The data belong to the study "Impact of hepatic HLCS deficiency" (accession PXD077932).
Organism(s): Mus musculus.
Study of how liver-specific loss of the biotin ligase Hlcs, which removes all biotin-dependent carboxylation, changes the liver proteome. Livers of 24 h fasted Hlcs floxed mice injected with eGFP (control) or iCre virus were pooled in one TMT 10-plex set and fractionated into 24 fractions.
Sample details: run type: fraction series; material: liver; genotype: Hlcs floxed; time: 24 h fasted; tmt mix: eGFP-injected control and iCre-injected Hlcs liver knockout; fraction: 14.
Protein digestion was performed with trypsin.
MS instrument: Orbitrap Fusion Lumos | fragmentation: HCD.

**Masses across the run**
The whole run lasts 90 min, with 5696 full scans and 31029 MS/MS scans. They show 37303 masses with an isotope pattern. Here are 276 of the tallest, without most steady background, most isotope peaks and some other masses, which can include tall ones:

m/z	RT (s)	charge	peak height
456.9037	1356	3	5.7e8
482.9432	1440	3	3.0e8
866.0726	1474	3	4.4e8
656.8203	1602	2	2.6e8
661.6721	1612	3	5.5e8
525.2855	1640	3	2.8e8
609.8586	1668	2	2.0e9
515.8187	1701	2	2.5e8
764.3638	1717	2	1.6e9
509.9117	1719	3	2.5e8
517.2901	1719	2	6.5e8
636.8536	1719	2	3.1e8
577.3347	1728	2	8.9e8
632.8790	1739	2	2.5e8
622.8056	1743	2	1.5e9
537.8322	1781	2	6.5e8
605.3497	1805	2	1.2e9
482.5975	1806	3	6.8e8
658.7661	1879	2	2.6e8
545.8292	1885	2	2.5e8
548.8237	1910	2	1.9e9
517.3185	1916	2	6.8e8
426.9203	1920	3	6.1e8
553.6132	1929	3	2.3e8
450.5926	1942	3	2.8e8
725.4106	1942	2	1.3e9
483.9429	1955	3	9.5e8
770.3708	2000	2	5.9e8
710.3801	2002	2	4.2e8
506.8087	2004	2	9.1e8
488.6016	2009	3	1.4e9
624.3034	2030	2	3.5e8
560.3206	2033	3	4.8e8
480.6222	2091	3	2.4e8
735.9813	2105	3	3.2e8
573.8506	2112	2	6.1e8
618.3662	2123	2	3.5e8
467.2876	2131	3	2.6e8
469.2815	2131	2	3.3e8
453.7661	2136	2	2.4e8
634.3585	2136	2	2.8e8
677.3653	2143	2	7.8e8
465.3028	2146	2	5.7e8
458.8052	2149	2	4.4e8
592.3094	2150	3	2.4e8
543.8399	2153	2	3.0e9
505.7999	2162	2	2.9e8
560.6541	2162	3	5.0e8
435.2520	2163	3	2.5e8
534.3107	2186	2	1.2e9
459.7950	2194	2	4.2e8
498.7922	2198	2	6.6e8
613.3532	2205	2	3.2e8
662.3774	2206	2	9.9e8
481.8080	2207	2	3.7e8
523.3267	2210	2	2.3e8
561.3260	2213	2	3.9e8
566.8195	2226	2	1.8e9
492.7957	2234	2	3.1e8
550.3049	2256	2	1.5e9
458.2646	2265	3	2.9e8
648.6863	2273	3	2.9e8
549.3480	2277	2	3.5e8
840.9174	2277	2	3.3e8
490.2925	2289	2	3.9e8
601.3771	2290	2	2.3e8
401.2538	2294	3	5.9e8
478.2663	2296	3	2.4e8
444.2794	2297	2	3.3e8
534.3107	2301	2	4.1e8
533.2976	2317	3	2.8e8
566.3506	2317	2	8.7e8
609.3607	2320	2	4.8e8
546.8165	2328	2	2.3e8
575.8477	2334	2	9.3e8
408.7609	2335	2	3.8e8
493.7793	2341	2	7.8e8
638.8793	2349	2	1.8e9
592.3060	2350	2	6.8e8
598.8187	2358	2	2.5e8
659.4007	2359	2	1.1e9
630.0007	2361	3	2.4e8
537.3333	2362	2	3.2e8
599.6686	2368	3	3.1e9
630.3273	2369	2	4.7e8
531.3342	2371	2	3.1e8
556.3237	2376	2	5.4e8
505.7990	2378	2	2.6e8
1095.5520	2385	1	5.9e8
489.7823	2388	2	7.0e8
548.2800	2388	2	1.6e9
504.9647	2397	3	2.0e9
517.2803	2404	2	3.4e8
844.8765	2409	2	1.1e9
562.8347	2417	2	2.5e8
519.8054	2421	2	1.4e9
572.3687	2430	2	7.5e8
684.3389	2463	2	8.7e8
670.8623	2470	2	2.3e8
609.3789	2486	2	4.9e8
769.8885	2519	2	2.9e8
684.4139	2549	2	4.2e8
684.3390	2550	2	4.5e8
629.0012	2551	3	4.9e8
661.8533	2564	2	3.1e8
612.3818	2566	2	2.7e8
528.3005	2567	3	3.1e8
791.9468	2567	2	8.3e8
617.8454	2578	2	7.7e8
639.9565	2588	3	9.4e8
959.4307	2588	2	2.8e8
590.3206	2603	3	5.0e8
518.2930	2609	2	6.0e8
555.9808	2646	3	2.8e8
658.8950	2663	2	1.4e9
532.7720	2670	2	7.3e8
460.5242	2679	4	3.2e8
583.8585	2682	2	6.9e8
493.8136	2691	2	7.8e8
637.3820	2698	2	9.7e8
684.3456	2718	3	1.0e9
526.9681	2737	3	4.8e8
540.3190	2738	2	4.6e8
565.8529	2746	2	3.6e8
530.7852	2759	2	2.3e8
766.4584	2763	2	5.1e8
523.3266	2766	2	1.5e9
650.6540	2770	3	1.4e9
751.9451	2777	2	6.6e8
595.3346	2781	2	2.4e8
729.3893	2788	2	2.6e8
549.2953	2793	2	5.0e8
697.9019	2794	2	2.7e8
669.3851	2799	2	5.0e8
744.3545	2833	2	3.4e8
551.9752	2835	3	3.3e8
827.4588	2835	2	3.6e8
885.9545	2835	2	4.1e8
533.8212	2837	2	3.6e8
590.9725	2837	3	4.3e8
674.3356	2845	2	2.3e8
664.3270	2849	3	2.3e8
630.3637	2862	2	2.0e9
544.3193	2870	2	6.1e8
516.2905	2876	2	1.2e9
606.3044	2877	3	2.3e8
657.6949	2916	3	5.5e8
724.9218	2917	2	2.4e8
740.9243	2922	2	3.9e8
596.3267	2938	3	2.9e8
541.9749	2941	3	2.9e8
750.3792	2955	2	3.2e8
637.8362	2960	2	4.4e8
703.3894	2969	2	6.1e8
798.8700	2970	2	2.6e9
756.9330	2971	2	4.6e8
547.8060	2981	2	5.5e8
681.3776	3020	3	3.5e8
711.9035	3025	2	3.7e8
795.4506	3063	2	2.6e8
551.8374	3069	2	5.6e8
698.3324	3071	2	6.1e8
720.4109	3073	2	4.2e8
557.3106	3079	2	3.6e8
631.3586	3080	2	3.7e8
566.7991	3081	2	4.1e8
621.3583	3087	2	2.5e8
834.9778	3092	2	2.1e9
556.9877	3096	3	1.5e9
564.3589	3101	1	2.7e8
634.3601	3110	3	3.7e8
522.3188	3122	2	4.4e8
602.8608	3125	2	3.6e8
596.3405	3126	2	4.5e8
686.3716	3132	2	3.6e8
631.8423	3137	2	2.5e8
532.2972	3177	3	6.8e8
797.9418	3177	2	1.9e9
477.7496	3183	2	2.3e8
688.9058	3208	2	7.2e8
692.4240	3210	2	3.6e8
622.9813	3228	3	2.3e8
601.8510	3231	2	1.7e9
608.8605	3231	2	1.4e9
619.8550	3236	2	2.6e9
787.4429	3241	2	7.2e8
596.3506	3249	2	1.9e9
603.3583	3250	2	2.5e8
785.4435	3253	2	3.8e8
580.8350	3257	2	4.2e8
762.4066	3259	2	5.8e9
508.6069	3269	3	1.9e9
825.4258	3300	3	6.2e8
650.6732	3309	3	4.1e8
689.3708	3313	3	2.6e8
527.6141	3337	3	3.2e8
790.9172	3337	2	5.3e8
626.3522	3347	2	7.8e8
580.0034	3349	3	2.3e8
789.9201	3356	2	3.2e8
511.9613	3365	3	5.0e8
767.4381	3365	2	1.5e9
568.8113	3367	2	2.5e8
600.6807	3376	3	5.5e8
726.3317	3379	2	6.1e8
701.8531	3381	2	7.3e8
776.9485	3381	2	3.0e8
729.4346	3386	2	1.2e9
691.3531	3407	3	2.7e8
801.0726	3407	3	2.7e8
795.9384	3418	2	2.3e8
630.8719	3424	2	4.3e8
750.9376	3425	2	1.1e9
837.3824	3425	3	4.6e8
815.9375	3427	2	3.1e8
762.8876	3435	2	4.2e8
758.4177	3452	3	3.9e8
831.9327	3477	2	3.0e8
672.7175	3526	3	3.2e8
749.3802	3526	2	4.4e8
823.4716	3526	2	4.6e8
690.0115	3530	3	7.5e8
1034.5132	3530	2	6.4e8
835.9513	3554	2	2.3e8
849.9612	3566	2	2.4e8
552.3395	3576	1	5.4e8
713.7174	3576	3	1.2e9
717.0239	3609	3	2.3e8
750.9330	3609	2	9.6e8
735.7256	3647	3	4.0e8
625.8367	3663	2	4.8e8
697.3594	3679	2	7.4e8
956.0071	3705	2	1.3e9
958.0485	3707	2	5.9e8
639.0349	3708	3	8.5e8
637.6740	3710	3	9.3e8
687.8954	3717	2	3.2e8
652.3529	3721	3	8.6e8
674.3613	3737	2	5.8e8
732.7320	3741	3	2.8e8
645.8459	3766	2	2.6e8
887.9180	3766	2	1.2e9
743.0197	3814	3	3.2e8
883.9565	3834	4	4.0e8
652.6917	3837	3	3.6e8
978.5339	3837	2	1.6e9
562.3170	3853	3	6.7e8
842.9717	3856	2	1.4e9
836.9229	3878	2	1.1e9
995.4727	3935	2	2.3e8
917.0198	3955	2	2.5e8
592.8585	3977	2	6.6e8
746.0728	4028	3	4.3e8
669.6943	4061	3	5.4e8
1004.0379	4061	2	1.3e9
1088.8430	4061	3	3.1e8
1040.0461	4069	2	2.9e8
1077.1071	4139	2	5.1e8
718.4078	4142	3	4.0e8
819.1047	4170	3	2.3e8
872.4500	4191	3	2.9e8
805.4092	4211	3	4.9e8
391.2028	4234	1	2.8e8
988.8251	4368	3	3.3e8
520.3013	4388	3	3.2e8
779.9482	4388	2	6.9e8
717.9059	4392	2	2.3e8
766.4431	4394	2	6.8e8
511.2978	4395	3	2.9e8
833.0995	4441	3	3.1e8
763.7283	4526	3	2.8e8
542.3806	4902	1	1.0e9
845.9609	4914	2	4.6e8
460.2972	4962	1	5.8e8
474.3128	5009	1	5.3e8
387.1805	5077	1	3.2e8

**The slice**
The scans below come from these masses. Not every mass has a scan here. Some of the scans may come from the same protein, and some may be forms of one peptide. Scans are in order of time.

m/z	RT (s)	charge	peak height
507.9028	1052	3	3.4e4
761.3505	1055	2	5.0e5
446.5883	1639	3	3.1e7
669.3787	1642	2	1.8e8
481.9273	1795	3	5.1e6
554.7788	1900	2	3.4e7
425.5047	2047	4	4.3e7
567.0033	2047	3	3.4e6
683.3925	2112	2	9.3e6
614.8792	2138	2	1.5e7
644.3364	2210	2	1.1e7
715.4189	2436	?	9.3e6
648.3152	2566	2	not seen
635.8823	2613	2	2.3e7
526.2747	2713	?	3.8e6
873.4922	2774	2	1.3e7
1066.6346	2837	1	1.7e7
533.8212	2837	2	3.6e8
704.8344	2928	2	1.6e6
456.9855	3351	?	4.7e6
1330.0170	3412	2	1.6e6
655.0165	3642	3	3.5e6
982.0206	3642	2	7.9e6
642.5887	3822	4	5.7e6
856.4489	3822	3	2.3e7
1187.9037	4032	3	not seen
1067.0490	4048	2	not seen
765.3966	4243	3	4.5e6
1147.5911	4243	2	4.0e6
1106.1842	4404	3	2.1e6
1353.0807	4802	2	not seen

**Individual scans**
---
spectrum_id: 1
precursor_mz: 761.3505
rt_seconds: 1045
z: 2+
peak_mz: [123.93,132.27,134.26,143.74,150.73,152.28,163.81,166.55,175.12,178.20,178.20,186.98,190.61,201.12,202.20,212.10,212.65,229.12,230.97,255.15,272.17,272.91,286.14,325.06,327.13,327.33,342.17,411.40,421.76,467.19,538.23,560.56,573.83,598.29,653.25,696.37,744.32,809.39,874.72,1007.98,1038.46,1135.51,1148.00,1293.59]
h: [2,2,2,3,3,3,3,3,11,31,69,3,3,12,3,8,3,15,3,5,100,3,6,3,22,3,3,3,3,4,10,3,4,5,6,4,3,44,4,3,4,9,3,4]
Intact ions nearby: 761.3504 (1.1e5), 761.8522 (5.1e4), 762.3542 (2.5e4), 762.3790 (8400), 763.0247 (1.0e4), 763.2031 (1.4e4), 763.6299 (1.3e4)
Proposed sequence: VEGTPNDPNPNDPR
Match confidence: secure, 99%
Protein: Mannose-1-phosphate guanylyltransferase regulatory subunit alpha (Gmppa, Q922H4)
Ions assigned: y1 175.12, a2 201.12, PN internal 212.10, b2 229.12, y2-NH3 255.15, y2 272.17, b3 286.14, PND internal 327.13, PNDPN internal 538.23, y7 809.39, y9 1038.46, b11 1135.51, y12 1293.59

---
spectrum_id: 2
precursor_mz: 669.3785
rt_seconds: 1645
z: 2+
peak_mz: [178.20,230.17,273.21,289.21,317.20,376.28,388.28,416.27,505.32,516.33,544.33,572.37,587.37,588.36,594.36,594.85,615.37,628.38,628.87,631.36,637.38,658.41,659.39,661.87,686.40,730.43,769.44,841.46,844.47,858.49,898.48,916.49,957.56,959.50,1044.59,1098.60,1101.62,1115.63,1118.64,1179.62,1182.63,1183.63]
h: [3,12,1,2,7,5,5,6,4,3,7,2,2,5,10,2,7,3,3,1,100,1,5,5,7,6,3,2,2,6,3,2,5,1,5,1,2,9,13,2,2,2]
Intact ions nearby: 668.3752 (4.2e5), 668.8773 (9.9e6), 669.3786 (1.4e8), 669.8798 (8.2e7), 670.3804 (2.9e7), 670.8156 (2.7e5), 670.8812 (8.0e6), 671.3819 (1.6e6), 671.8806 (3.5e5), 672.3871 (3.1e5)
Proposed sequence: [TMT6plex]-SVQAAM[Oxidation]EK[TMT6plex]
Match confidence: secure, 99%
Protein: Delta(3,5)-Delta(2,4)-dienoyl-CoA isomerase, mitochondrial (Ech1, O35459)
Ions assigned: whole tag 230.17, a1 289.21, b1 317.20, y1 376.28, a2 388.28, b2 416.27, y2 505.32, a3 516.33, b3 544.33, a4 587.37, y3-CH4SO 588.36, b4 615.37, precursor-CH4SO 2+ 637.38, a5 658.41, y4-CH4SO 659.39, b5 686.40, y5-CH4SO 730.43, b6-CH4SO 769.44, y6-CH4SO 858.49, b7-CH4SO 898.48, y7-CH4SO 957.56

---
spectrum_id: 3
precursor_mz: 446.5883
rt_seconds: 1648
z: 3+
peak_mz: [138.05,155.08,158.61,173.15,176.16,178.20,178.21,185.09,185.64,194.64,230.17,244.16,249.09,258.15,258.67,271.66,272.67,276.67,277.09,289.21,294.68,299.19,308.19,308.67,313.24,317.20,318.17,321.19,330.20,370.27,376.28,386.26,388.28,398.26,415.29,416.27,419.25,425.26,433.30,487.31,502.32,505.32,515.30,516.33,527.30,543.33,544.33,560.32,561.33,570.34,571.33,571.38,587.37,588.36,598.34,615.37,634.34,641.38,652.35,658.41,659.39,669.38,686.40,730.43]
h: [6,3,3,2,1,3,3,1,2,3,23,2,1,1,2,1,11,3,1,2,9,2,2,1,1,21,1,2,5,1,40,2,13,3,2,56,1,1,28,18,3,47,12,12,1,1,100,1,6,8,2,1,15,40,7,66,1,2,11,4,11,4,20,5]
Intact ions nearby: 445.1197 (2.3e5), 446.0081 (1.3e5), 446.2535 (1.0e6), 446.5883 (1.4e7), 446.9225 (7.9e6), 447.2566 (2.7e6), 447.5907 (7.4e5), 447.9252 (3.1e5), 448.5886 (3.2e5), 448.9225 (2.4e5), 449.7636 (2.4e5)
The same neutral mass as scan 2, in a different charge state and at about the same time. The peaks in common include scan 2's b1, b2, b3, b4, b5, y1 and y2.
Proposed sequence: [TMT6plex]-SVQAAM[Oxidation]EK[TMT6plex]
Match confidence: secure, 99%
Protein: Delta(3,5)-Delta(2,4)-dienoyl-CoA isomerase, mitochondrial (Ech1, O35459)
Ions assigned: whole tag 230.17, y2-H2O 2+ 244.16, M[Oxidation]E-CO internal 249.09, M[Oxidation]E internal 277.09, a1 289.21, b1 317.20, y3-NH3 2+ 318.17, y1 376.28, a2 388.28, b2-H2O 398.26, b2 416.27, precursor-CH4SO 3+ 425.26, y2-H2O 487.31, y2 505.32, a3 516.33, b3-NH3 527.30, b3 544.33, a4 587.37, y3-CH4SO 588.36, b4-NH3 598.34, b4 615.37, y3-H2O 634.34, y3 652.35, a5 658.41, y4-CH4SO 659.39, b5-NH3 669.38, b5 686.40, y5-CH4SO 730.43

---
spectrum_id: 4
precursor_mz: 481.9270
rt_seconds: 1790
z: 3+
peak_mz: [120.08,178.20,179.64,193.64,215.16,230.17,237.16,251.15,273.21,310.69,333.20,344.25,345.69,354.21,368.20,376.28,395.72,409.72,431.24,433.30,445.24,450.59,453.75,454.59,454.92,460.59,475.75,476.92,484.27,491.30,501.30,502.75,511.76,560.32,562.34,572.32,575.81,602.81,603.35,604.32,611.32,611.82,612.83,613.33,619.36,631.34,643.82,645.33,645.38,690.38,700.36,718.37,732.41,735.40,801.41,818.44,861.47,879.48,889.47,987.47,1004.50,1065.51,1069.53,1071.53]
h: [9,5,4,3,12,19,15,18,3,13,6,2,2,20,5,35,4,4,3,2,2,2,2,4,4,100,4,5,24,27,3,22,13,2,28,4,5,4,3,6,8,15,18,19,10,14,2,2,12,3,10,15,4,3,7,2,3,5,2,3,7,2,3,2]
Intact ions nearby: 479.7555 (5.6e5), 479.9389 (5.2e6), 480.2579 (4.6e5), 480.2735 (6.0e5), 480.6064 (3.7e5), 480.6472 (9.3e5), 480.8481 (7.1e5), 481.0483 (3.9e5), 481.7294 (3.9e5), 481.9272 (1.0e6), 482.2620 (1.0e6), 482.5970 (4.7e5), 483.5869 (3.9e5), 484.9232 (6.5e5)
Proposed sequence: [TMT6plex]-RDFSM[Oxidation]ADK[TMT6plex]
Match confidence: secure, 99%
Protein: Coatomer subunit beta' (Copb2, O55029)
Ions assigned: Imm-F 120.08, b1 2+ 193.64, whole tag 230.17, b2 2+ 251.15, b4 2+ 368.20, y1 376.28, precursor-CH4SO 3+ 460.59, b2-NH3 484.27, y2 491.30, b2 501.30, y3 562.34, b3-NH3 631.34, y4-CH4SO 645.38, b4-NH3 718.37, y5-CH4SO 732.41, b4 735.40, b5-CH4SO 818.44, y6-CH4SO 879.48, b6-CH4SO 889.47, b7-CH4SO 1004.50

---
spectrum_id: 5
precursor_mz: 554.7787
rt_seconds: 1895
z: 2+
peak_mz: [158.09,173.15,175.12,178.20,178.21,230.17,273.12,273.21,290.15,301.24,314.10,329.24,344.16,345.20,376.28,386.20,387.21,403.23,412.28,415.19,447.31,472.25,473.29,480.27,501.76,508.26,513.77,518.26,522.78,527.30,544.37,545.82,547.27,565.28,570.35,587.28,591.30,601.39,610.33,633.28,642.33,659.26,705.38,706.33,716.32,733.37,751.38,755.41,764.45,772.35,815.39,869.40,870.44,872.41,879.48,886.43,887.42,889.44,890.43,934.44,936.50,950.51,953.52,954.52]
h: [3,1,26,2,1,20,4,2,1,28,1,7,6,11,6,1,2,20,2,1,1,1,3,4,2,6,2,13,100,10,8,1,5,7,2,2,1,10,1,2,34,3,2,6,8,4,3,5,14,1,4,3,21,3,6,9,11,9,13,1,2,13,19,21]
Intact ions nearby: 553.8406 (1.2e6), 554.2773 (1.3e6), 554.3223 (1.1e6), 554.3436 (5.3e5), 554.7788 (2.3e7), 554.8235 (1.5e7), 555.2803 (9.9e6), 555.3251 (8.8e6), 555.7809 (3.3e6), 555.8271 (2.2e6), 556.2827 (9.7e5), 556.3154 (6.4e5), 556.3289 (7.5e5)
Proposed sequence: [TMT6plex]-VM[Oxidation]DDLDR
Match confidence: secure, 99%
Protein: Alanine--tRNA ligase, cytoplasmic (Aars1, Q8BGQ7)
Ions assigned: y1-NH3 158.09, y1 175.12, whole tag 230.17, y2-NH3 273.12, y2 290.15, a1 301.24, b1 329.24, y3-NH3 386.20, y3 403.23, b2-CH4SO 412.28, y4 518.26, precursor-CH4SO 2+ 522.78, b3-CH4SO 527.30, b3 591.30, y5 633.28, b4-CH4SO 642.33, b4 706.33, y6-CH4SO 716.32, b5-CH4SO 755.41, b6-CH4SO 870.44, b6 934.44

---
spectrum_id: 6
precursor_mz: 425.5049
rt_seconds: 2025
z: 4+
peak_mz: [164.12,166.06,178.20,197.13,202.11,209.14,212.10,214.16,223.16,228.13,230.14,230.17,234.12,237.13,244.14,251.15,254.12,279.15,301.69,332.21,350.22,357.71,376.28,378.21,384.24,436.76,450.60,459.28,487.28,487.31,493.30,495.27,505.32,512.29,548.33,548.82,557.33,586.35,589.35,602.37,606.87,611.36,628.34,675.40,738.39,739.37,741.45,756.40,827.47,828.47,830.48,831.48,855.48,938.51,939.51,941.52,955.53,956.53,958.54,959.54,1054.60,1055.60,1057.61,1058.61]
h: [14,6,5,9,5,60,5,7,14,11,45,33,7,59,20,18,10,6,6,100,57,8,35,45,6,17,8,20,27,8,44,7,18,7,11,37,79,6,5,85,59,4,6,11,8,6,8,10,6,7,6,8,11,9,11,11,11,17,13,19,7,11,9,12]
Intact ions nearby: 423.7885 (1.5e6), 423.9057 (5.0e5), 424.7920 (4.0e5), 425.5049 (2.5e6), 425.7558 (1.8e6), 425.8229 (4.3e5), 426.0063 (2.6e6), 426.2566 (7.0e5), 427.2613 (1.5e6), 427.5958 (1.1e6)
Proposed sequence: HVLHVQLNRPEK[TMT6plex]
Match confidence: secure, 99%
Protein: Delta(3,5)-Delta(2,4)-dienoyl-CoA isomerase, mitochondrial (Ech1, O35459)
Ions assigned: a2 209.14, LH-CO internal 223.16, VQ internal 228.13, whole tag 230.17, b2 237.13, b4 2+ 244.14, LH internal 251.15, y3 2+ 301.69, b3-H2O 332.21, b3 350.22, b6 2+ 357.71, y1 376.28, LNR internal 384.24, y5 2+ 436.76, y9 3+ 450.60, a4 459.28, b4 487.28, y2-H2O 487.31, y6 2+ 493.30, y2 505.32, QLNR internal 512.29, y7-H2O 2+ 548.33, y7-NH3 2+ 548.82, y7 2+ 557.33, b5 586.35, y3 602.37, y8 2+ 606.87, y9 2+ 675.40, y4-NH3 741.45

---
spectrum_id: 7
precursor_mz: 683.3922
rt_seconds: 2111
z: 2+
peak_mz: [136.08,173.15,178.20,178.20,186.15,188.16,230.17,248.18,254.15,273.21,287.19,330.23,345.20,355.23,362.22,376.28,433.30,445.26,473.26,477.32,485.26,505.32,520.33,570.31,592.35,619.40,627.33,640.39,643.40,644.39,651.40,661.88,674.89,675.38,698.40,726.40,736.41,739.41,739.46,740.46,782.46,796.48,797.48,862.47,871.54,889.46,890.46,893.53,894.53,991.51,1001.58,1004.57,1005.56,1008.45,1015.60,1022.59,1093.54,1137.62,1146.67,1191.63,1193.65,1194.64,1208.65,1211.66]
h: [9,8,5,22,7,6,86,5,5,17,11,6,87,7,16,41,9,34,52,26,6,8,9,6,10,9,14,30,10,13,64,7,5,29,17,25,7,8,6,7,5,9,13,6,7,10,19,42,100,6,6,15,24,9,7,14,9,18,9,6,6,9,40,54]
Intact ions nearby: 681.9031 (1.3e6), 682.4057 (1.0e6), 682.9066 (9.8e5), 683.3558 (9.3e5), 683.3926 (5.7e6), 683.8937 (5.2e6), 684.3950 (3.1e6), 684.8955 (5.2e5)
Proposed sequence: [TMT6plex]-DQPGVYTK[TMT6plex]
Match confidence: secure, 99%
Protein: Plasma kallikrein (Klkb1, P26262)
Ions assigned: Imm-Y 136.08, whole tag 230.17, PGV internal 254.15, b1 345.20, y1 376.28, a2 445.26, b2 473.26, y2 477.32, b3 570.31, b4 627.33, y3 640.39, a5 698.40, b5 726.40, y4 739.46, y5 796.48, b6 889.46, y6 893.53, y7-NH3 1004.57

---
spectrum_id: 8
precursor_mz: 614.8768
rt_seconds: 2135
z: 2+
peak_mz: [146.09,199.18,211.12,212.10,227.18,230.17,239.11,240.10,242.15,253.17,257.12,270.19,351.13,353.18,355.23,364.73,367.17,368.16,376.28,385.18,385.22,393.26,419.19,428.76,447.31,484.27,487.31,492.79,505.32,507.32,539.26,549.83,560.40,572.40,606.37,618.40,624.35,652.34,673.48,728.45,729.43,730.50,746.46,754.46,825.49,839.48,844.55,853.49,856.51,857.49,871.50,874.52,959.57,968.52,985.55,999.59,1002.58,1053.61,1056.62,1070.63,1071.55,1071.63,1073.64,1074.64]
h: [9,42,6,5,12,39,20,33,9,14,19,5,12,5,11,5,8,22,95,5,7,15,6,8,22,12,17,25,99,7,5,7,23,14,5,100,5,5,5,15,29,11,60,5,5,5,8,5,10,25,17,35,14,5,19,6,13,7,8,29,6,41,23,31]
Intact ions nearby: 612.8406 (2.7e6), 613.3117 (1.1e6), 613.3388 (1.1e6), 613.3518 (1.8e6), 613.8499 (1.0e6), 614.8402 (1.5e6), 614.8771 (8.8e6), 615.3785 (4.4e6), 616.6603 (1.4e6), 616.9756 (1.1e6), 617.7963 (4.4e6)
Proposed sequence: LIQQQLEK[TMT6plex]
Match confidence: secure, 99%
Protein: Signal recognition particle receptor subunit beta (Srprb, P47758)
Ions assigned: a2 199.18, b2 227.18, whole tag 230.17, IQ internal 242.15, QQ internal 257.12, b3 355.23, y4-H2O 2+ 364.73, y1 376.28, QQQ internal 385.18, y5-H2O 2+ 428.76, y2-H2O 487.31, y6-H2O 2+ 492.79, y2 505.32, precursor-NH3 2+ 606.37, y3 618.40, y4-H2O 728.45, y4-NH3 729.43, y4 746.46, y5-H2O 856.51, y5-NH3 857.49, y5 874.52, y6-NH3 985.55, y6 1002.58

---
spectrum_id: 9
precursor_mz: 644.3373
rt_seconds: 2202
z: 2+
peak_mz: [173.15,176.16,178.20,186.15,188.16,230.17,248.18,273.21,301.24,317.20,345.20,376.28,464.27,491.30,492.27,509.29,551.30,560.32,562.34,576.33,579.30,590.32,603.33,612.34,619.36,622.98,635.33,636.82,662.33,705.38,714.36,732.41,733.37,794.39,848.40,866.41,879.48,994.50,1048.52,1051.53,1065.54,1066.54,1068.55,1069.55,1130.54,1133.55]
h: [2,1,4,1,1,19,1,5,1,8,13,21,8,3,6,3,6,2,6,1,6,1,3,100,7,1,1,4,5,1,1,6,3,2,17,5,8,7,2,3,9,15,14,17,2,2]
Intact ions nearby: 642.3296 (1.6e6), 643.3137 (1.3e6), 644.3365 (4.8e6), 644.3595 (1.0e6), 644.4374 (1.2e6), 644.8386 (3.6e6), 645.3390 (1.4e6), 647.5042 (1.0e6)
Compared with scan 4, this peptide measures about 156.10 Da lighter. Shared peaks include scan 4's y1, y2 and y3. Shifted by that mass: scan 4's b2 to 345.20 (b1 here), b4 to 579.30 (b3 here).
Proposed sequence: [TMT6plex]-DFSM[Oxidation]ADK[TMT6plex]
Match confidence: secure, 99%
Protein: Coatomer subunit beta' (Copb2, O55029)
Ions assigned: whole tag 230.17, a1 317.20, b1 345.20, y1 376.28, a2 464.27, y2 491.30, b2 492.27, a3 551.30, y3 562.34, b3 579.30, precursor-CH4SO 2+ 612.34, precursor-H2O 2+ 635.33, b4-CH4SO 662.33, y5-CH4SO 732.41, b5-CH4SO 733.37, b6-CH4SO 848.40, y6-CH4SO 879.48

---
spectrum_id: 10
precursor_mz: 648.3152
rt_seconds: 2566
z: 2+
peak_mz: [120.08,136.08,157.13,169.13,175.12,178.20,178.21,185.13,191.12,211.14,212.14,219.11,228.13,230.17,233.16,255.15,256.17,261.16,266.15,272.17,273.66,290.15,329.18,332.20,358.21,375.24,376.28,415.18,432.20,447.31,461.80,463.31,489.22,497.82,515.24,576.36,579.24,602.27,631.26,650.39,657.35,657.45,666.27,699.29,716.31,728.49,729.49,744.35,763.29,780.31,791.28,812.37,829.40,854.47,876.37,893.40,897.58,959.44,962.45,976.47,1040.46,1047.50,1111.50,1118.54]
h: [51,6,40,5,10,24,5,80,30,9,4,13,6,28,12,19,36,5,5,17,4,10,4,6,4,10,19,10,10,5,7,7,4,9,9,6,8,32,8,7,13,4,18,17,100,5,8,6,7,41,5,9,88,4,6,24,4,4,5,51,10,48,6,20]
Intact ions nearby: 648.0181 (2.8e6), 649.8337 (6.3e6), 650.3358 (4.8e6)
Proposed sequence: LAAFLNSM[Oxidation]C[Carbamidomethyl]PR
Match confidence: secure, 99%
Protein: Fatty-acid amide hydrolase 1 (Faah, O08914)
Ions assigned: Imm-F 120.08, a2 157.13, y1 175.12, b2 185.13, y2-NH3 255.15, b3 256.17, y2 272.17, AAF internal 290.15, AFL internal 332.20, y3-NH3 415.18, y3 432.20, y4-CH4SO 515.24, y4 579.24, y5-CH4SO 602.27, y5 666.27, y6-CH4SO 716.31, y6-NH3 763.29, y6 780.31, y7-CH4SO 829.40, y7-NH3 876.37, y7 893.40, y8-CH4SO 976.47, y8 1040.46, y9-CH4SO 1047.50, y9 1111.50, y10-CH4SO 1118.54

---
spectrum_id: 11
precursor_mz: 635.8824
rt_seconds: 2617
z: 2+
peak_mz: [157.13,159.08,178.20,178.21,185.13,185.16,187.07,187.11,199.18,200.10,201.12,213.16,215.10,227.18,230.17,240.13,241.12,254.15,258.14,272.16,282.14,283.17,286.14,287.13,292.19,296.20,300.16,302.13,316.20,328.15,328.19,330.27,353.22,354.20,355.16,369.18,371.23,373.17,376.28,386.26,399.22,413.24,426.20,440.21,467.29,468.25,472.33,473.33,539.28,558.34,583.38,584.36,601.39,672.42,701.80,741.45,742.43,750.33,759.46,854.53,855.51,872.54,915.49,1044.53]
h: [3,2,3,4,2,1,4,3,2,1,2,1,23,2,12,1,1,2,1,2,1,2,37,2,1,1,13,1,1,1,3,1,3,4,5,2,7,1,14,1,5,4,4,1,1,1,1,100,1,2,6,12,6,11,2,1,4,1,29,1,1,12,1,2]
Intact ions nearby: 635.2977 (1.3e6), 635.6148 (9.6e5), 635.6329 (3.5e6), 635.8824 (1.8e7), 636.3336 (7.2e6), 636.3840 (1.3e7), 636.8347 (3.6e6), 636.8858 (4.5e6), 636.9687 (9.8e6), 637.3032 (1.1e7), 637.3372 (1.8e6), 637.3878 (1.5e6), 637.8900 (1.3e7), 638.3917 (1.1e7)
Proposed sequence: VDALLSAQPK[TMT6plex]
Match confidence: secure, 99%
Protein: UDP-glucose:glycoprotein glucosyltransferase 1 (Uggt1, Q6P5E4)
Ions assigned: AL-CO internal 157.13, SA internal 159.08, AL internal 185.13, DA internal 187.07, a2 187.11, LL-CO internal 199.18, AQ internal 200.10, LS internal 201.12, b2 215.10, LL internal 227.18, whole tag 230.17, LSA-H2O internal 254.15, a3 258.14, LSA internal 272.16, b3 286.14, SAQ internal 287.13, DAL internal 300.16, y5-H2O 2+ 371.23, y1 376.28, b4 399.22, DALL internal 413.24, y2 473.33, y3-H2O 583.38, y3-NH3 584.36, y3 601.39, y4 672.42, y5-H2O 741.45, y5-NH3 742.43, y5 759.46, y6-H2O 854.53, y6-NH3 855.51, y6 872.54

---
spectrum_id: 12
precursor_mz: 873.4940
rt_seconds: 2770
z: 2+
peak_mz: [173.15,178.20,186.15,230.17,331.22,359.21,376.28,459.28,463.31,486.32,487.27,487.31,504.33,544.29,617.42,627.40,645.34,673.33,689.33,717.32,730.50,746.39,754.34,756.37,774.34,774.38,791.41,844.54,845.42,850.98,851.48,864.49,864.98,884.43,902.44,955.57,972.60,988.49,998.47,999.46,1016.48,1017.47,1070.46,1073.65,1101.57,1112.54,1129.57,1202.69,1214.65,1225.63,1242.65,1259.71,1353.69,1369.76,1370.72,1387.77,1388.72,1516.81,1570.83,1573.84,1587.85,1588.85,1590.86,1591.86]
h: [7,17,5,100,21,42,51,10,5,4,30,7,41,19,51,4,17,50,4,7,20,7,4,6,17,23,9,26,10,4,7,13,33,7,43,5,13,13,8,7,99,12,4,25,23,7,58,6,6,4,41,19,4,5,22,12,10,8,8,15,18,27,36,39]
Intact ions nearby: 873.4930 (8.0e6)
Proposed sequence: [TMT6plex]-EQGETQNILQK[TMT6plex]
Match confidence: secure, 99%
Protein: Plasma kallikrein (Klkb1, P26262)
Ions assigned: whole tag 230.17, a1 331.22, b1 359.21, y1 376.28, a2 459.28, y2-H2O 486.32, b2 487.27, y2-NH3 487.31, y2 504.33, b3 544.29, y3 617.42, a4 645.34, b4 673.33, y4 730.50, a5 746.39, b5-H2O 756.37, b5 774.38, y5 844.54, precursor-H2O 2+ 864.49, precursor-NH3 2+ 864.98, b6-H2O 884.43, b6 902.44, y6-NH3 955.57, y6 972.60, a7 988.49, b7-H2O 998.47, b7-NH3 999.46, b7 1016.48, y7 1073.65, a8 1101.57, b8-NH3 1112.54, b8 1129.57, y8 1202.69, a9 1214.65, b9-NH3 1225.63, b9 1242.65, y9 1259.71, b10-NH3 1353.69, y10-H2O 1369.76, b10 1370.72, y10 1387.77

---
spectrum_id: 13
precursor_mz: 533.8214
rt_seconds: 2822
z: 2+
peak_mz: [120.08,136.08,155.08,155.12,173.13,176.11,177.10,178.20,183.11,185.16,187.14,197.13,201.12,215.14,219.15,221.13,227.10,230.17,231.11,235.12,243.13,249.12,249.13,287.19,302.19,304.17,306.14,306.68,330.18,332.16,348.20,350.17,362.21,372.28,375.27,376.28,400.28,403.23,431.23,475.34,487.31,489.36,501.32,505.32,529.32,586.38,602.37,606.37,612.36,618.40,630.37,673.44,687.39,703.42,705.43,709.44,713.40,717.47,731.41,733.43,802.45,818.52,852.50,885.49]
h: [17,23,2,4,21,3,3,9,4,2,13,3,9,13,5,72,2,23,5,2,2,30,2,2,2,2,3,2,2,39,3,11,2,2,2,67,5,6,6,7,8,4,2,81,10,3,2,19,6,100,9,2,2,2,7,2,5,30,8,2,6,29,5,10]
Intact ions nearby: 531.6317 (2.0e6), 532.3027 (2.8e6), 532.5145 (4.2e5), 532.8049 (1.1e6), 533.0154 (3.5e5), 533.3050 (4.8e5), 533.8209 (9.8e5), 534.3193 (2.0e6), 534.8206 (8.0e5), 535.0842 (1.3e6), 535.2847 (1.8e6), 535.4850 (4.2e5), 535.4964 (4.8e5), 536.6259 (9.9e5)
Proposed sequence: TFTVIEK[TMT6plex]
Match confidence: secure, 98%
Protein: Delta(3,5)-Delta(2,4)-dienoyl-CoA isomerase, mitochondrial (Ech1, O35459)
Ions assigned: Imm-F 120.08, TV-CO internal 173.13, TV-H2O internal 183.11, TV internal 201.12, IE-CO internal 215.14, a2 221.13, whole tag 230.17, b2-H2O 231.11, IE internal 243.13, b2 249.12, b3-H2O 332.16, b3 350.17, y1 376.28, b4-H2O 431.23, y2-H2O 487.31, y2 505.32, y3 618.40, y4 717.47, y5 818.52

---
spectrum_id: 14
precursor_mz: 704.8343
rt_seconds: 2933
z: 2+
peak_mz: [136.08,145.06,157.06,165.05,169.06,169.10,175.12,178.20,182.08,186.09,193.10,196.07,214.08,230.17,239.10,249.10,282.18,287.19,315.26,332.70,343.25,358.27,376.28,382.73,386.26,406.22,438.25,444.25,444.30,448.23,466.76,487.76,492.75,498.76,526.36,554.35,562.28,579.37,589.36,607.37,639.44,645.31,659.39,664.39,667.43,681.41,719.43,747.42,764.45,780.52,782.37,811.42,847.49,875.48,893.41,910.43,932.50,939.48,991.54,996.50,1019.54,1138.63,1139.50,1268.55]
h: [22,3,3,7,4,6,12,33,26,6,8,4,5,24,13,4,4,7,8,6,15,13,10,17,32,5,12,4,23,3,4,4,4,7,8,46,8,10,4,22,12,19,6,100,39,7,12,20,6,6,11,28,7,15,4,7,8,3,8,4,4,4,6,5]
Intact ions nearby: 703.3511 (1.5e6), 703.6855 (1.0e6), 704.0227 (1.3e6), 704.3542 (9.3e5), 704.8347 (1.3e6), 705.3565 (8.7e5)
Proposed sequence: [TMT6plex]-ITYGM[Oxidation]QGSSGY
Match confidence: secure, 99%
Protein: Plasma kallikrein (Klkb1, P26262)
Ions assigned: Imm-Y 136.08, y1 182.08, whole tag 230.17, y2 239.10, a1 315.26, b1 343.25, b2 444.30, a3 579.37, b3-H2O 589.36, b3 607.37, b4 664.39, b5-CH4SO 747.42, b5 811.42, b6-CH4SO 875.48, b7-CH4SO 932.50, b6 939.48, b7 996.50, b8-CH4SO 1019.54

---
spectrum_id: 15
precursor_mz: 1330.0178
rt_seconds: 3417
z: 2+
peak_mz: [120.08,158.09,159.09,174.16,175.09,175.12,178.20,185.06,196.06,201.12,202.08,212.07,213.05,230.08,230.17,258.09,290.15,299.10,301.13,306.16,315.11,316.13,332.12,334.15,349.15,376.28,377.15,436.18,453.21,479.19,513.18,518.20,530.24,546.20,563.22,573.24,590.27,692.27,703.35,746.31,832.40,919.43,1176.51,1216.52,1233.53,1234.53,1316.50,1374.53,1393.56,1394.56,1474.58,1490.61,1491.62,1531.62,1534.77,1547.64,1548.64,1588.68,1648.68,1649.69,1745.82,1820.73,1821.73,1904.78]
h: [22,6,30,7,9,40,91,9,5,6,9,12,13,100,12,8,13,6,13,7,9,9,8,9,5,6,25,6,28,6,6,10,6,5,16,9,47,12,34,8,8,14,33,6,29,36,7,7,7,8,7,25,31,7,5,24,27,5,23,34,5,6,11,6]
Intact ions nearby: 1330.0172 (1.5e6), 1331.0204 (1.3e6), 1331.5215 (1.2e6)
Proposed sequence: DNFWEM[Oxidation]GDTGPC[Carbamidomethyl]GPC[Carbamidomethyl]SEIHYDR
Match confidence: secure, 99%
Protein: Alanine--tRNA ligase, cytoplasmic (Aars1, Q8BGQ7)
Ions assigned: Imm-F 120.08, y1-NH3 158.09, Imm-W 159.09, y1 175.12, a2 202.08, b2-H2O 212.07, b2-NH3 213.05, b2 230.08, PC[Carbamidomethyl] internal 258.09, y2 290.15, HY internal 301.13, FW-CO internal 306.16, GPC[Carbamidomethyl] internal 315.11, WE internal 316.13, FW internal 334.15, a3 349.15, b3 377.15, y3-NH3 436.18, y3 453.21, b4-NH3 546.20, b4 563.22, y4-NH3 573.24, y4 590.27, b5 692.27, y5 703.35, y6 832.40, y7 919.43, y9 1176.51, y10 1233.53, y10 13C 1234.53, y11 1393.56, y11 13C 1394.56, y12 1490.61, y12 13C 1491.62, y13 1547.64, y13 13C 1548.64, y14 1648.68, y14 13C 1649.69, y16 1820.73, y16 13C 1821.73

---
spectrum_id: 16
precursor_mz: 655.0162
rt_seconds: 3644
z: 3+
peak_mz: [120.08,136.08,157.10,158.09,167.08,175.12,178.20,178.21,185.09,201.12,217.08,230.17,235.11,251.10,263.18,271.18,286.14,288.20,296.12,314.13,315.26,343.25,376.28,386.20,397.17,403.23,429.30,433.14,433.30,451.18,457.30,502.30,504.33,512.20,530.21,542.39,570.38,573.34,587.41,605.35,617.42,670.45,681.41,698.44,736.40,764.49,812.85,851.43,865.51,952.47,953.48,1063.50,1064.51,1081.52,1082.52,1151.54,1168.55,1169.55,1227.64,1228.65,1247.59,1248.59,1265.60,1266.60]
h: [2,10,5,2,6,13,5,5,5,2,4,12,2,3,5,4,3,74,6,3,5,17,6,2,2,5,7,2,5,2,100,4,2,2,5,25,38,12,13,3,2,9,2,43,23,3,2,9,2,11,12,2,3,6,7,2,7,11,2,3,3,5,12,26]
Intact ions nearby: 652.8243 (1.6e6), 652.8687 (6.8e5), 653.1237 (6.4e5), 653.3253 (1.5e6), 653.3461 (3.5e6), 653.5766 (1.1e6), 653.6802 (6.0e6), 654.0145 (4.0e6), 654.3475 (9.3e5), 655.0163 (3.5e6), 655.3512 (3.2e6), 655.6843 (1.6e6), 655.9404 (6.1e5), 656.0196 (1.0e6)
Proposed sequence: [TMT6plex]-LNIQPSETDYAVDIR
Match confidence: secure, 99%
Protein: UDP-glucose:glycoprotein glucosyltransferase 1 (Uggt1, Q6P5E4)
Ions assigned: Imm-Y 136.08, PS-CO internal 157.10, y1-NH3 158.09, PS-H2O internal 167.08, y1 175.12, PS internal 185.09, SE internal 217.08, whole tag 230.17, YA internal 235.11, y2-NH3 271.18, AVD internal 286.14, y2 288.20, PSE-H2O internal 296.12, PSE internal 314.13, a1 315.26, b1 343.25, y3-NH3 386.20, y3 403.23, a2 429.30, TDYA internal 451.18, b2 457.30, y4 502.30, PSETD internal 530.21, a3 542.39, b3 570.38, y5 573.34, a4 670.45, b4-NH3 681.41, b4 698.44, y6 736.40, y7 851.43, b6-NH3 865.51, y8 952.47, y8 13C 953.48, y9-H2O 1063.50, y9 1081.52, y9 13C 1082.52, y10 1168.55, b9 1227.64, b9 13C 1228.65, y11-H2O 1247.59, y11 1265.60

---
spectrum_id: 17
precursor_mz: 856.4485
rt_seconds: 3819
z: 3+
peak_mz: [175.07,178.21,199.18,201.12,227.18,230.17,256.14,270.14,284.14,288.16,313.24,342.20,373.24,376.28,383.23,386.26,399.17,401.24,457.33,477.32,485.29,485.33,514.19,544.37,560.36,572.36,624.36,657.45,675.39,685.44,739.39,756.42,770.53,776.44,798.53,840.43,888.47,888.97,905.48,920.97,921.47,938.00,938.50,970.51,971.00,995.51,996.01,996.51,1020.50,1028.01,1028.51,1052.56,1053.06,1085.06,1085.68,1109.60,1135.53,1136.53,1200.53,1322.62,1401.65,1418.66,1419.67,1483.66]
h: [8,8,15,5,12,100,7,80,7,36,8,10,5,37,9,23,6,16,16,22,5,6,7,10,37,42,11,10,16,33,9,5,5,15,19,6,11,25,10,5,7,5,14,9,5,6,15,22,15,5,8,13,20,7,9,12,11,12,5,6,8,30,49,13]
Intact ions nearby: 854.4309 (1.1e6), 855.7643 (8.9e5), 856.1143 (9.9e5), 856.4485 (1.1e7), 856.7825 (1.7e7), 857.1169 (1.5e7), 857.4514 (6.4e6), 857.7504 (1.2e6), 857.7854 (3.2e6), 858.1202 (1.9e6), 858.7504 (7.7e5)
Proposed sequence: SSILLDVK[TMT6plex]PWDDETDM[Oxidation]TK[TMT6plex]
Match confidence: secure, 99%
Protein: Elongation factor 1-beta (Eef1b, O70251)
Ions assigned: b2 175.07, whole tag 230.17, b3-H2O 270.14, b3 288.16, LLD internal 342.20, a4 373.24, y1 376.28, b4-H2O 383.23, PWD internal 399.17, b4 401.24, y2 477.32, PWDD internal 514.19, y3-CH4SO 560.36, DVK[TMT6plex] internal 572.36, y3 624.36, y4-CH4SO 675.39, LDVK[TMT6plex] internal 685.44, y4 739.39, K[TMT6plex]PWD internal 756.42, y5-CH4SO 776.44, y5 840.43, y6-CH4SO 905.48, y7-CH4SO 1020.50, b8 1085.68, y8-CH4SO 1135.53, y8-CH4SO 13C 1136.53, y10-CH4SO 1418.66, y10-CH4SO 13C 1419.67

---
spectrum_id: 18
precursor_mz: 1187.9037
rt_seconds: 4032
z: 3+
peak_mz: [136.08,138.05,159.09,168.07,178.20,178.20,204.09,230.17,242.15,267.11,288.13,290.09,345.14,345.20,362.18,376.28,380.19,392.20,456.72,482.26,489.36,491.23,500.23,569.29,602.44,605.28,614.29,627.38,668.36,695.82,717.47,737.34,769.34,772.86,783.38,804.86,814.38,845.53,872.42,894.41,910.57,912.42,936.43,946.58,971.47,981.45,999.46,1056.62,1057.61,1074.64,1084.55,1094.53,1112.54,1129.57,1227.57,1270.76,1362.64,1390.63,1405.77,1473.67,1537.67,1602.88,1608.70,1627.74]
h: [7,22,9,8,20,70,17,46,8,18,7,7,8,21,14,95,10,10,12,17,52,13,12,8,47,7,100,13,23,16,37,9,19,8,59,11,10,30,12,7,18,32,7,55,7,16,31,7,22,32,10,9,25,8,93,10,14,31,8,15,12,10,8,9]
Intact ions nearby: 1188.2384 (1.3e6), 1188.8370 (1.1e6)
Proposed sequence: [TMT6plex]-DHSVDESLDYM[Oxidation]ATWNM[Oxidation]SMLQTQDIIK[TMT6plex]
Match confidence: favoured, 80%
Other contenders: [TMT6plex]-DHSVDESLDYM[Oxidation]ATWNMSM[Oxidation]LQTQDIIK[TMT6plex] (outside chance, 20%)
Protein: Delta(3,5)-Delta(2,4)-dienoyl-CoA isomerase, mitochondrial (Ech1, O35459)
Ions assigned, assuming the first: Imm-Y 136.08, Imm-W 159.09, whole tag 230.17, LQ internal 242.15, TW internal 288.13, TQD internal 345.14, b1 345.20, y1 376.28, b5 2+ 392.20, b6 2+ 456.72, b2 482.26, y2 489.36, b7-H2O 2+ 491.23, b7 2+ 500.23, b3 569.29, y3 602.44, b9-H2O 2+ 605.28, b9 2+ 614.29, b4 668.36, b10 2+ 695.82, y4 717.47, b11 2+ 769.34, b5 783.38, b12 2+ 804.86, y5 845.53, b6-H2O 894.41, b6 912.42, y6 946.58, a7 971.47, b7-H2O 981.45, b7 999.46, y7-H2O 1056.62, y7-NH3 1057.61, y7 1074.64, a8 1084.55, b8-H2O 1094.53, b8 1112.54, b9 1227.57, a10 1362.64, b10 1390.63, b11-CH4SO 1473.67, b11 1537.67, y12-CH4SO 1602.88, b12 1608.70

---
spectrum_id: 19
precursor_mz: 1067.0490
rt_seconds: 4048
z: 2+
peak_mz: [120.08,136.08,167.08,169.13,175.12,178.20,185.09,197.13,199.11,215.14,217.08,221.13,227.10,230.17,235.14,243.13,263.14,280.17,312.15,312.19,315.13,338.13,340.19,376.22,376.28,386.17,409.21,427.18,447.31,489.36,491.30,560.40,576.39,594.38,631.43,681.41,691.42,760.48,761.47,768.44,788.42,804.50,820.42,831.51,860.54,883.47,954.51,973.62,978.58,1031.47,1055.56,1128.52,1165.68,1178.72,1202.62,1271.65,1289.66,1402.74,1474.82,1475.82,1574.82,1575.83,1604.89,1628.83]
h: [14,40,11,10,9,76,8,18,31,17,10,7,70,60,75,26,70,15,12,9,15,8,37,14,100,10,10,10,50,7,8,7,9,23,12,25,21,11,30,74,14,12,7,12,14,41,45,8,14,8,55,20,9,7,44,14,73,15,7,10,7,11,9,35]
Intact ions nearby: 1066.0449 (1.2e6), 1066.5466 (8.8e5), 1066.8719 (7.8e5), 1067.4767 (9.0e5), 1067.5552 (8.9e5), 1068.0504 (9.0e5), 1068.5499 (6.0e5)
Proposed sequence: YVLEPEISFTADSSFAK[TMT6plex]
Match confidence: secure, 99%
Protein: UDP-glucose:glycoprotein glucosyltransferase 1 (Uggt1, Q6P5E4)
Ions assigned: Imm-F 120.08, Imm-Y 136.08, EP-CO internal 199.11, LE-CO internal 215.14, EP internal 227.10, whole tag 230.17, a2 235.14, LE internal 243.13, b2 263.14, LEP internal 340.19, b3 376.22, y1 376.28, y2 447.31, y3 594.38, y4 681.41, y5 768.44, y6 883.47, y7 954.51, y8 1055.56, y9 1202.62, y10-H2O 1271.65, y10 1289.66, y11 1402.74, y13 1628.83

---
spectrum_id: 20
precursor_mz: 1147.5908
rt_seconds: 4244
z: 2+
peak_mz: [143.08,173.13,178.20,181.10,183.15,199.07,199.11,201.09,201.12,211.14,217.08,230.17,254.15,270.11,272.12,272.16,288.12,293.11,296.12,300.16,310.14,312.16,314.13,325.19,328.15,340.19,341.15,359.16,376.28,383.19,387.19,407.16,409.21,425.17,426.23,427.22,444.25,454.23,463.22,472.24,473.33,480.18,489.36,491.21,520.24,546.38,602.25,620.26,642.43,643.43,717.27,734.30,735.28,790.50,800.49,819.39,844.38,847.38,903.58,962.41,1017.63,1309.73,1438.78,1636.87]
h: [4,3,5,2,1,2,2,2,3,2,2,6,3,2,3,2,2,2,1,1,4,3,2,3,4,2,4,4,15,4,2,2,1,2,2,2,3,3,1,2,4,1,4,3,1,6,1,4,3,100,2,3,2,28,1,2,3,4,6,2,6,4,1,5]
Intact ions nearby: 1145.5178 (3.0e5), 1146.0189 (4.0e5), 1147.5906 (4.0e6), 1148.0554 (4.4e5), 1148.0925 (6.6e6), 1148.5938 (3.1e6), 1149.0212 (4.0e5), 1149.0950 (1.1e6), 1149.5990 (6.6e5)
Proposed sequence: AAESLADPTEYENLFPGLK[TMT6plex]
Match confidence: secure, 99%
Protein: Coatomer subunit beta' (Copb2, O55029)
Ions assigned: b2 143.08, SL-CO internal 173.13, PT-H2O internal 181.10, ES-H2O internal 199.07, PT internal 199.11, AE internal 201.09, SL internal 201.12, ES internal 217.08, whole tag 230.17, SLA-H2O internal 254.15, AES-H2O internal 270.11, b3 272.12, SLA internal 272.16, AES internal 288.12, EY internal 293.11, DPT-H2O internal 296.12, LAD internal 300.16, PTE-H2O internal 310.14, DPT internal 314.13, PTE internal 328.15, b4-H2O 341.15, b4 359.16, y1 376.28, SLAD internal 387.19, YEN internal 407.16, a5 444.25, b5-H2O 454.23, b5 472.24, y2 489.36, PTEY internal 491.21, YENL internal 520.24, y3 546.38, PTEYE internal 620.26, y4 643.43, PTEYEN internal 734.30, y5 790.50, y6 903.58, y7 1017.63, y9 1309.73, y10 1438.78, y12 1636.87

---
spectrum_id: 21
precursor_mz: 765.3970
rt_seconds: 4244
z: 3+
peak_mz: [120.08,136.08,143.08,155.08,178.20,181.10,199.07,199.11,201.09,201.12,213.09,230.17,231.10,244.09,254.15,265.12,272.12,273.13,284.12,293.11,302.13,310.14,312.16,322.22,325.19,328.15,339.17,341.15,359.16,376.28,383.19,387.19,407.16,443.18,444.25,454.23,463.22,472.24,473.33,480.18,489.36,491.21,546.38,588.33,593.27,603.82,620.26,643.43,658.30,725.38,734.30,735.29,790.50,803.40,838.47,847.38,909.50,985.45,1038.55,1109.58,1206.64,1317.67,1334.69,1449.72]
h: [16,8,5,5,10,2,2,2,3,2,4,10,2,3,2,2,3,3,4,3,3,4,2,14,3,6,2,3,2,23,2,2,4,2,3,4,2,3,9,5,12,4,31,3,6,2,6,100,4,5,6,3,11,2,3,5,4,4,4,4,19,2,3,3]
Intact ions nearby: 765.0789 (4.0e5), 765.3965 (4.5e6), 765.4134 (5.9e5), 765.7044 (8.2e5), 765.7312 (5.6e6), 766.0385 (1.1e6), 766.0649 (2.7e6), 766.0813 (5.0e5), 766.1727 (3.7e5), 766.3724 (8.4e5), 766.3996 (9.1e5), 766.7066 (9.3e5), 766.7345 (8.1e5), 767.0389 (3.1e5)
The same neutral mass as scan 20, in a different charge state and at about the same time. Shared peaks include that scan's b3, b4, b5, y1, y2, y3, y4 and y5.
Proposed sequence: AAESLADPTEYENLFPGLK[TMT6plex]
Match confidence: secure, 99%
Protein: Coatomer subunit beta' (Copb2, O55029)
Ions assigned: Imm-F 120.08, Imm-Y 136.08, b2 143.08, PG internal 155.08, PT-H2O internal 181.10, PT internal 199.11, AE internal 201.09, SL internal 201.12, DP internal 213.09, whole tag 230.17, TE internal 231.10, EN internal 244.09, EY-CO internal 265.12, b3 272.12, ADP internal 284.12, EY internal 293.11, PTE-H2O internal 310.14, y4 2+ 322.22, PTE internal 328.15, b4-H2O 341.15, b4 359.16, y1 376.28, SLAD internal 387.19, YEN internal 407.16, DPTE internal 443.18, a5 444.25, b5-H2O 454.23, b5 472.24, y2 489.36, PTEY internal 491.21, y3 546.38, PTEYE internal 620.26, y4 643.43, b7 658.30, PTEYEN internal 734.30, y5 790.50, b10 985.45

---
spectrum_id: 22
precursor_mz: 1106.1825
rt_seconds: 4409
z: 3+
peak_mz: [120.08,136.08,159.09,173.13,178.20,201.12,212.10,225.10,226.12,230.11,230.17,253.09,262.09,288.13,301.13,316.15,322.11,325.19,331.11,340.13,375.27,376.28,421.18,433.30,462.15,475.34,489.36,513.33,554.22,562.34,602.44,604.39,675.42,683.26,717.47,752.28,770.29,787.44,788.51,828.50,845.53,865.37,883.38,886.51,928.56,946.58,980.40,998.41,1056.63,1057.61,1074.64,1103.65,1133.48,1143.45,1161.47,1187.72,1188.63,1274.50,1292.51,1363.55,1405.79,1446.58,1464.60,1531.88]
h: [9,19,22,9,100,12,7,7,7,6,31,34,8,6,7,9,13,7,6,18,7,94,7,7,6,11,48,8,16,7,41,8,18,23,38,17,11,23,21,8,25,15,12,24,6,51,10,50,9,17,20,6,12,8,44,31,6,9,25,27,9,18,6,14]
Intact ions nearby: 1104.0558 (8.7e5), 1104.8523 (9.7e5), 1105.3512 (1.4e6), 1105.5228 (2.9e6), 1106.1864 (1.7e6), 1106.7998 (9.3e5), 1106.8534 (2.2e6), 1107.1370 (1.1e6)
Proposed sequence: DHSVDESLDYMATWNM[Oxidation]SMLQTQDIIK[TMT6plex]
Match confidence: probable, 90%
Other contenders: DHSVDESLDYMATWNMSM[Oxidation]LQTQDIIK[TMT6plex] (outside chance, 5%)
Protein: Delta(3,5)-Delta(2,4)-dienoyl-CoA isomerase, mitochondrial (Ech1, O35459)
Ions assigned, assuming the first: Imm-Y 136.08, Imm-W 159.09, SL-CO internal 173.13, SL internal 201.12, QT-H2O internal 212.10, a2 225.10, QT internal 230.11, whole tag 230.17, b2 253.09, NM[Oxidation] internal 262.09, TW internal 288.13, WN internal 301.13, SLD internal 316.15, b3-H2O 322.11, b3 340.13, y1 376.28, b4-H2O 421.18, y2 489.36, b5 554.22, y3 602.44, b6 683.26, y4 717.47, b7-H2O 752.28, b7 770.29, y5-NH3 828.50, y5 845.53, b8-H2O 865.37, b8 883.38, y6-H2O 928.56, y6 946.58, b9-H2O 980.40, b9 998.41, y7-H2O 1056.63, y7-NH3 1057.61, y7 1074.64, a10 1133.48, b10-H2O 1143.45, b10 1161.47, y8 1187.72, b11-H2O 1274.50, b11 1292.51, b12 1363.55, y10 1405.79, b13-H2O 1446.58, b13 1464.60

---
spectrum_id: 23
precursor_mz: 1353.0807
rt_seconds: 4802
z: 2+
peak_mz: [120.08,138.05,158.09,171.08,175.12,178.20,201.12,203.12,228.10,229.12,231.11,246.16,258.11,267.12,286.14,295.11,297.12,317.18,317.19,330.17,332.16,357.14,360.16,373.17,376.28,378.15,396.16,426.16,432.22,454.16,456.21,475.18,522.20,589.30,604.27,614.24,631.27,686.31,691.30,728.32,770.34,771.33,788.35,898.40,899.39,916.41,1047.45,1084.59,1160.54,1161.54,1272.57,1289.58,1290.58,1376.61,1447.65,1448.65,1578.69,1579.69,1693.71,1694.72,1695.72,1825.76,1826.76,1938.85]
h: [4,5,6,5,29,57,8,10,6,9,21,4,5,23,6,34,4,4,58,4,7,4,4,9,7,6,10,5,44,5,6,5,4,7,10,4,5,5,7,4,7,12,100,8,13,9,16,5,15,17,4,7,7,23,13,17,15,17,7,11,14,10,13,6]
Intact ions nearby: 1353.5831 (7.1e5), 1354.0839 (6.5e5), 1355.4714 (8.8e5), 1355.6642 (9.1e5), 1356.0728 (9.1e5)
Proposed sequence: M[Oxidation]FTSGIDLMDMASELMQPSGDDAAR
Match confidence: secure, 99%
Protein: Delta(3,5)-Delta(2,4)-dienoyl-CoA isomerase, mitochondrial (Ech1, O35459)
Ions assigned: Imm-F 120.08, y1-NH3 158.09, y1 175.12, ID-CO internal 201.12, ID internal 229.12, b2-CH4SO 231.11, y2 246.16, DAA internal 258.11, a2 267.12, GID internal 286.14, b2 295.11, y3 317.19, SEL internal 330.17, b3-CH4SO 332.16, PSGD internal 357.14, DLM internal 360.16, SGID internal 373.17, b3-H2O 378.15, b3 396.16, y4 432.22, DLMD internal 475.18, b5-H2O 522.20, b6-CH4SO 589.30, y6 604.27, y7 691.30, y8-H2O 770.34, y8-NH3 771.33, y8 788.35, y9-H2O 898.40, y9-NH3 899.39, y9 916.41, y10 1047.45, y11 1160.54, y11 13C 1161.54, y12 1289.58, y12 13C 1290.58, y13 1376.61, y14 1447.65, y14 13C 1448.65, y15 1578.69, y15 13C 1579.69, y16 1693.71, y16 13C 1694.72, y16 13C2 1695.72

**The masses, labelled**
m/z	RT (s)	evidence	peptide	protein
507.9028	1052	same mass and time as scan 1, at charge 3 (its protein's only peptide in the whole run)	VEGTPNDPNPNDPR	Gmppa (rests on one peptide)
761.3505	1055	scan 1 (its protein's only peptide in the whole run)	VEGTPNDPNPNDPR	Gmppa (rests on one peptide)
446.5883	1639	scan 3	[TMT6plex]-SVQAAM[Oxidation]EK[TMT6plex]	Ech1
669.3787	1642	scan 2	[TMT6plex]-SVQAAM[Oxidation]EK[TMT6plex]	Ech1
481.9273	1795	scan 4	[TMT6plex]-RDFSM[Oxidation]ADK[TMT6plex]	Copb2
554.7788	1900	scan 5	[TMT6plex]-VM[Oxidation]DDLDR	Aars1
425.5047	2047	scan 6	HVLHVQLNRPEK[TMT6plex]	Ech1
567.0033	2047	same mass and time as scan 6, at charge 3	HVLHVQLNRPEK[TMT6plex]	Ech1
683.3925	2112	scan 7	[TMT6plex]-DQPGVYTK[TMT6plex]	Klkb1
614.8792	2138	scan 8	LIQQQLEK[TMT6plex]	Srprb
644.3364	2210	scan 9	[TMT6plex]-DFSM[Oxidation]ADK[TMT6plex]	Copb2
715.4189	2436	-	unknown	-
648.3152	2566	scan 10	LAAFLNSM[Oxidation]C[Carbamidomethyl]PR	Faah
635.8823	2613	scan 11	VDALLSAQPK[TMT6plex]	Uggt1
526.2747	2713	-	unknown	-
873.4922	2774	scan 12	[TMT6plex]-EQGETQNILQK[TMT6plex]	Klkb1
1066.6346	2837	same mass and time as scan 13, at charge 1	TFTVIEK[TMT6plex]	Ech1
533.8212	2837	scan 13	TFTVIEK[TMT6plex]	Ech1
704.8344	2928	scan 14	[TMT6plex]-ITYGM[Oxidation]QGSSGY	Klkb1
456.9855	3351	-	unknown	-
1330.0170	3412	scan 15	DNFWEM[Oxidation]GDTGPC[Carbamidomethyl]GPC[Carbamidomethyl]SEIHYDR	Aars1
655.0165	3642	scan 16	[TMT6plex]-LNIQPSETDYAVDIR	Uggt1
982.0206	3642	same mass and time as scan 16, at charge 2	[TMT6plex]-LNIQPSETDYAVDIR	Uggt1
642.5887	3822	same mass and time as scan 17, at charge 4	SSILLDVK[TMT6plex]PWDDETDM[Oxidation]TK[TMT6plex]	Eef1b
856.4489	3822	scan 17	SSILLDVK[TMT6plex]PWDDETDM[Oxidation]TK[TMT6plex]	Eef1b
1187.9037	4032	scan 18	[TMT6plex]-DHSVDESLDYM[Oxidation]ATWNM[Oxidation]SMLQTQDIIK[TMT6plex] (site uncertain)	Ech1
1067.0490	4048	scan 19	YVLEPEISFTADSSFAK[TMT6plex]	Uggt1
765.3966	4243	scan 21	AAESLADPTEYENLFPGLK[TMT6plex]	Copb2
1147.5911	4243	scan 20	AAESLADPTEYENLFPGLK[TMT6plex]	Copb2
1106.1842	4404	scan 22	DHSVDESLDYMATWNM[Oxidation]SMLQTQDIIK[TMT6plex] (site uncertain)	Ech1
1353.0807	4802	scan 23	M[Oxidation]FTSGIDLMDMASELMQPSGDDAAR	Ech1

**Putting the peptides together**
- Scans 2, 3, 6, 13, 18, 22 and 23: 5 peptides of Delta(3,5)-Delta(2,4)-dienoyl-CoA isomerase, mitochondrial (Ech1, O35459). These scans cover residues 65-76, 112-136, 151-157 and 283-316 of its 327 residues.
- Scans 4, 9, 20 and 21: 3 peptides of Coatomer subunit beta' (Copb2, O55029). These scans cover residues 601-608 and 784-802 of its 905 residues.
- Scans 5 and 15: 2 peptides of Alanine--tRNA ligase, cytoplasmic (Aars1, Q8BGQ7). These scans cover residues 173-194 and 825-831 of its 968 residues.
- Scans 7, 12 and 14: 3 peptides of Plasma kallikrein (Klkb1, P26262). These scans cover residues 360-370, 527-537 and 606-613 of its 638 residues.
- Scans 11, 16 and 19: 3 peptides of UDP-glucose:glycoprotein glucosyltransferase 1 (Uggt1, Q6P5E4). These scans cover residues 440-454, 950-959 and 1039-1055 of its 1551 residues.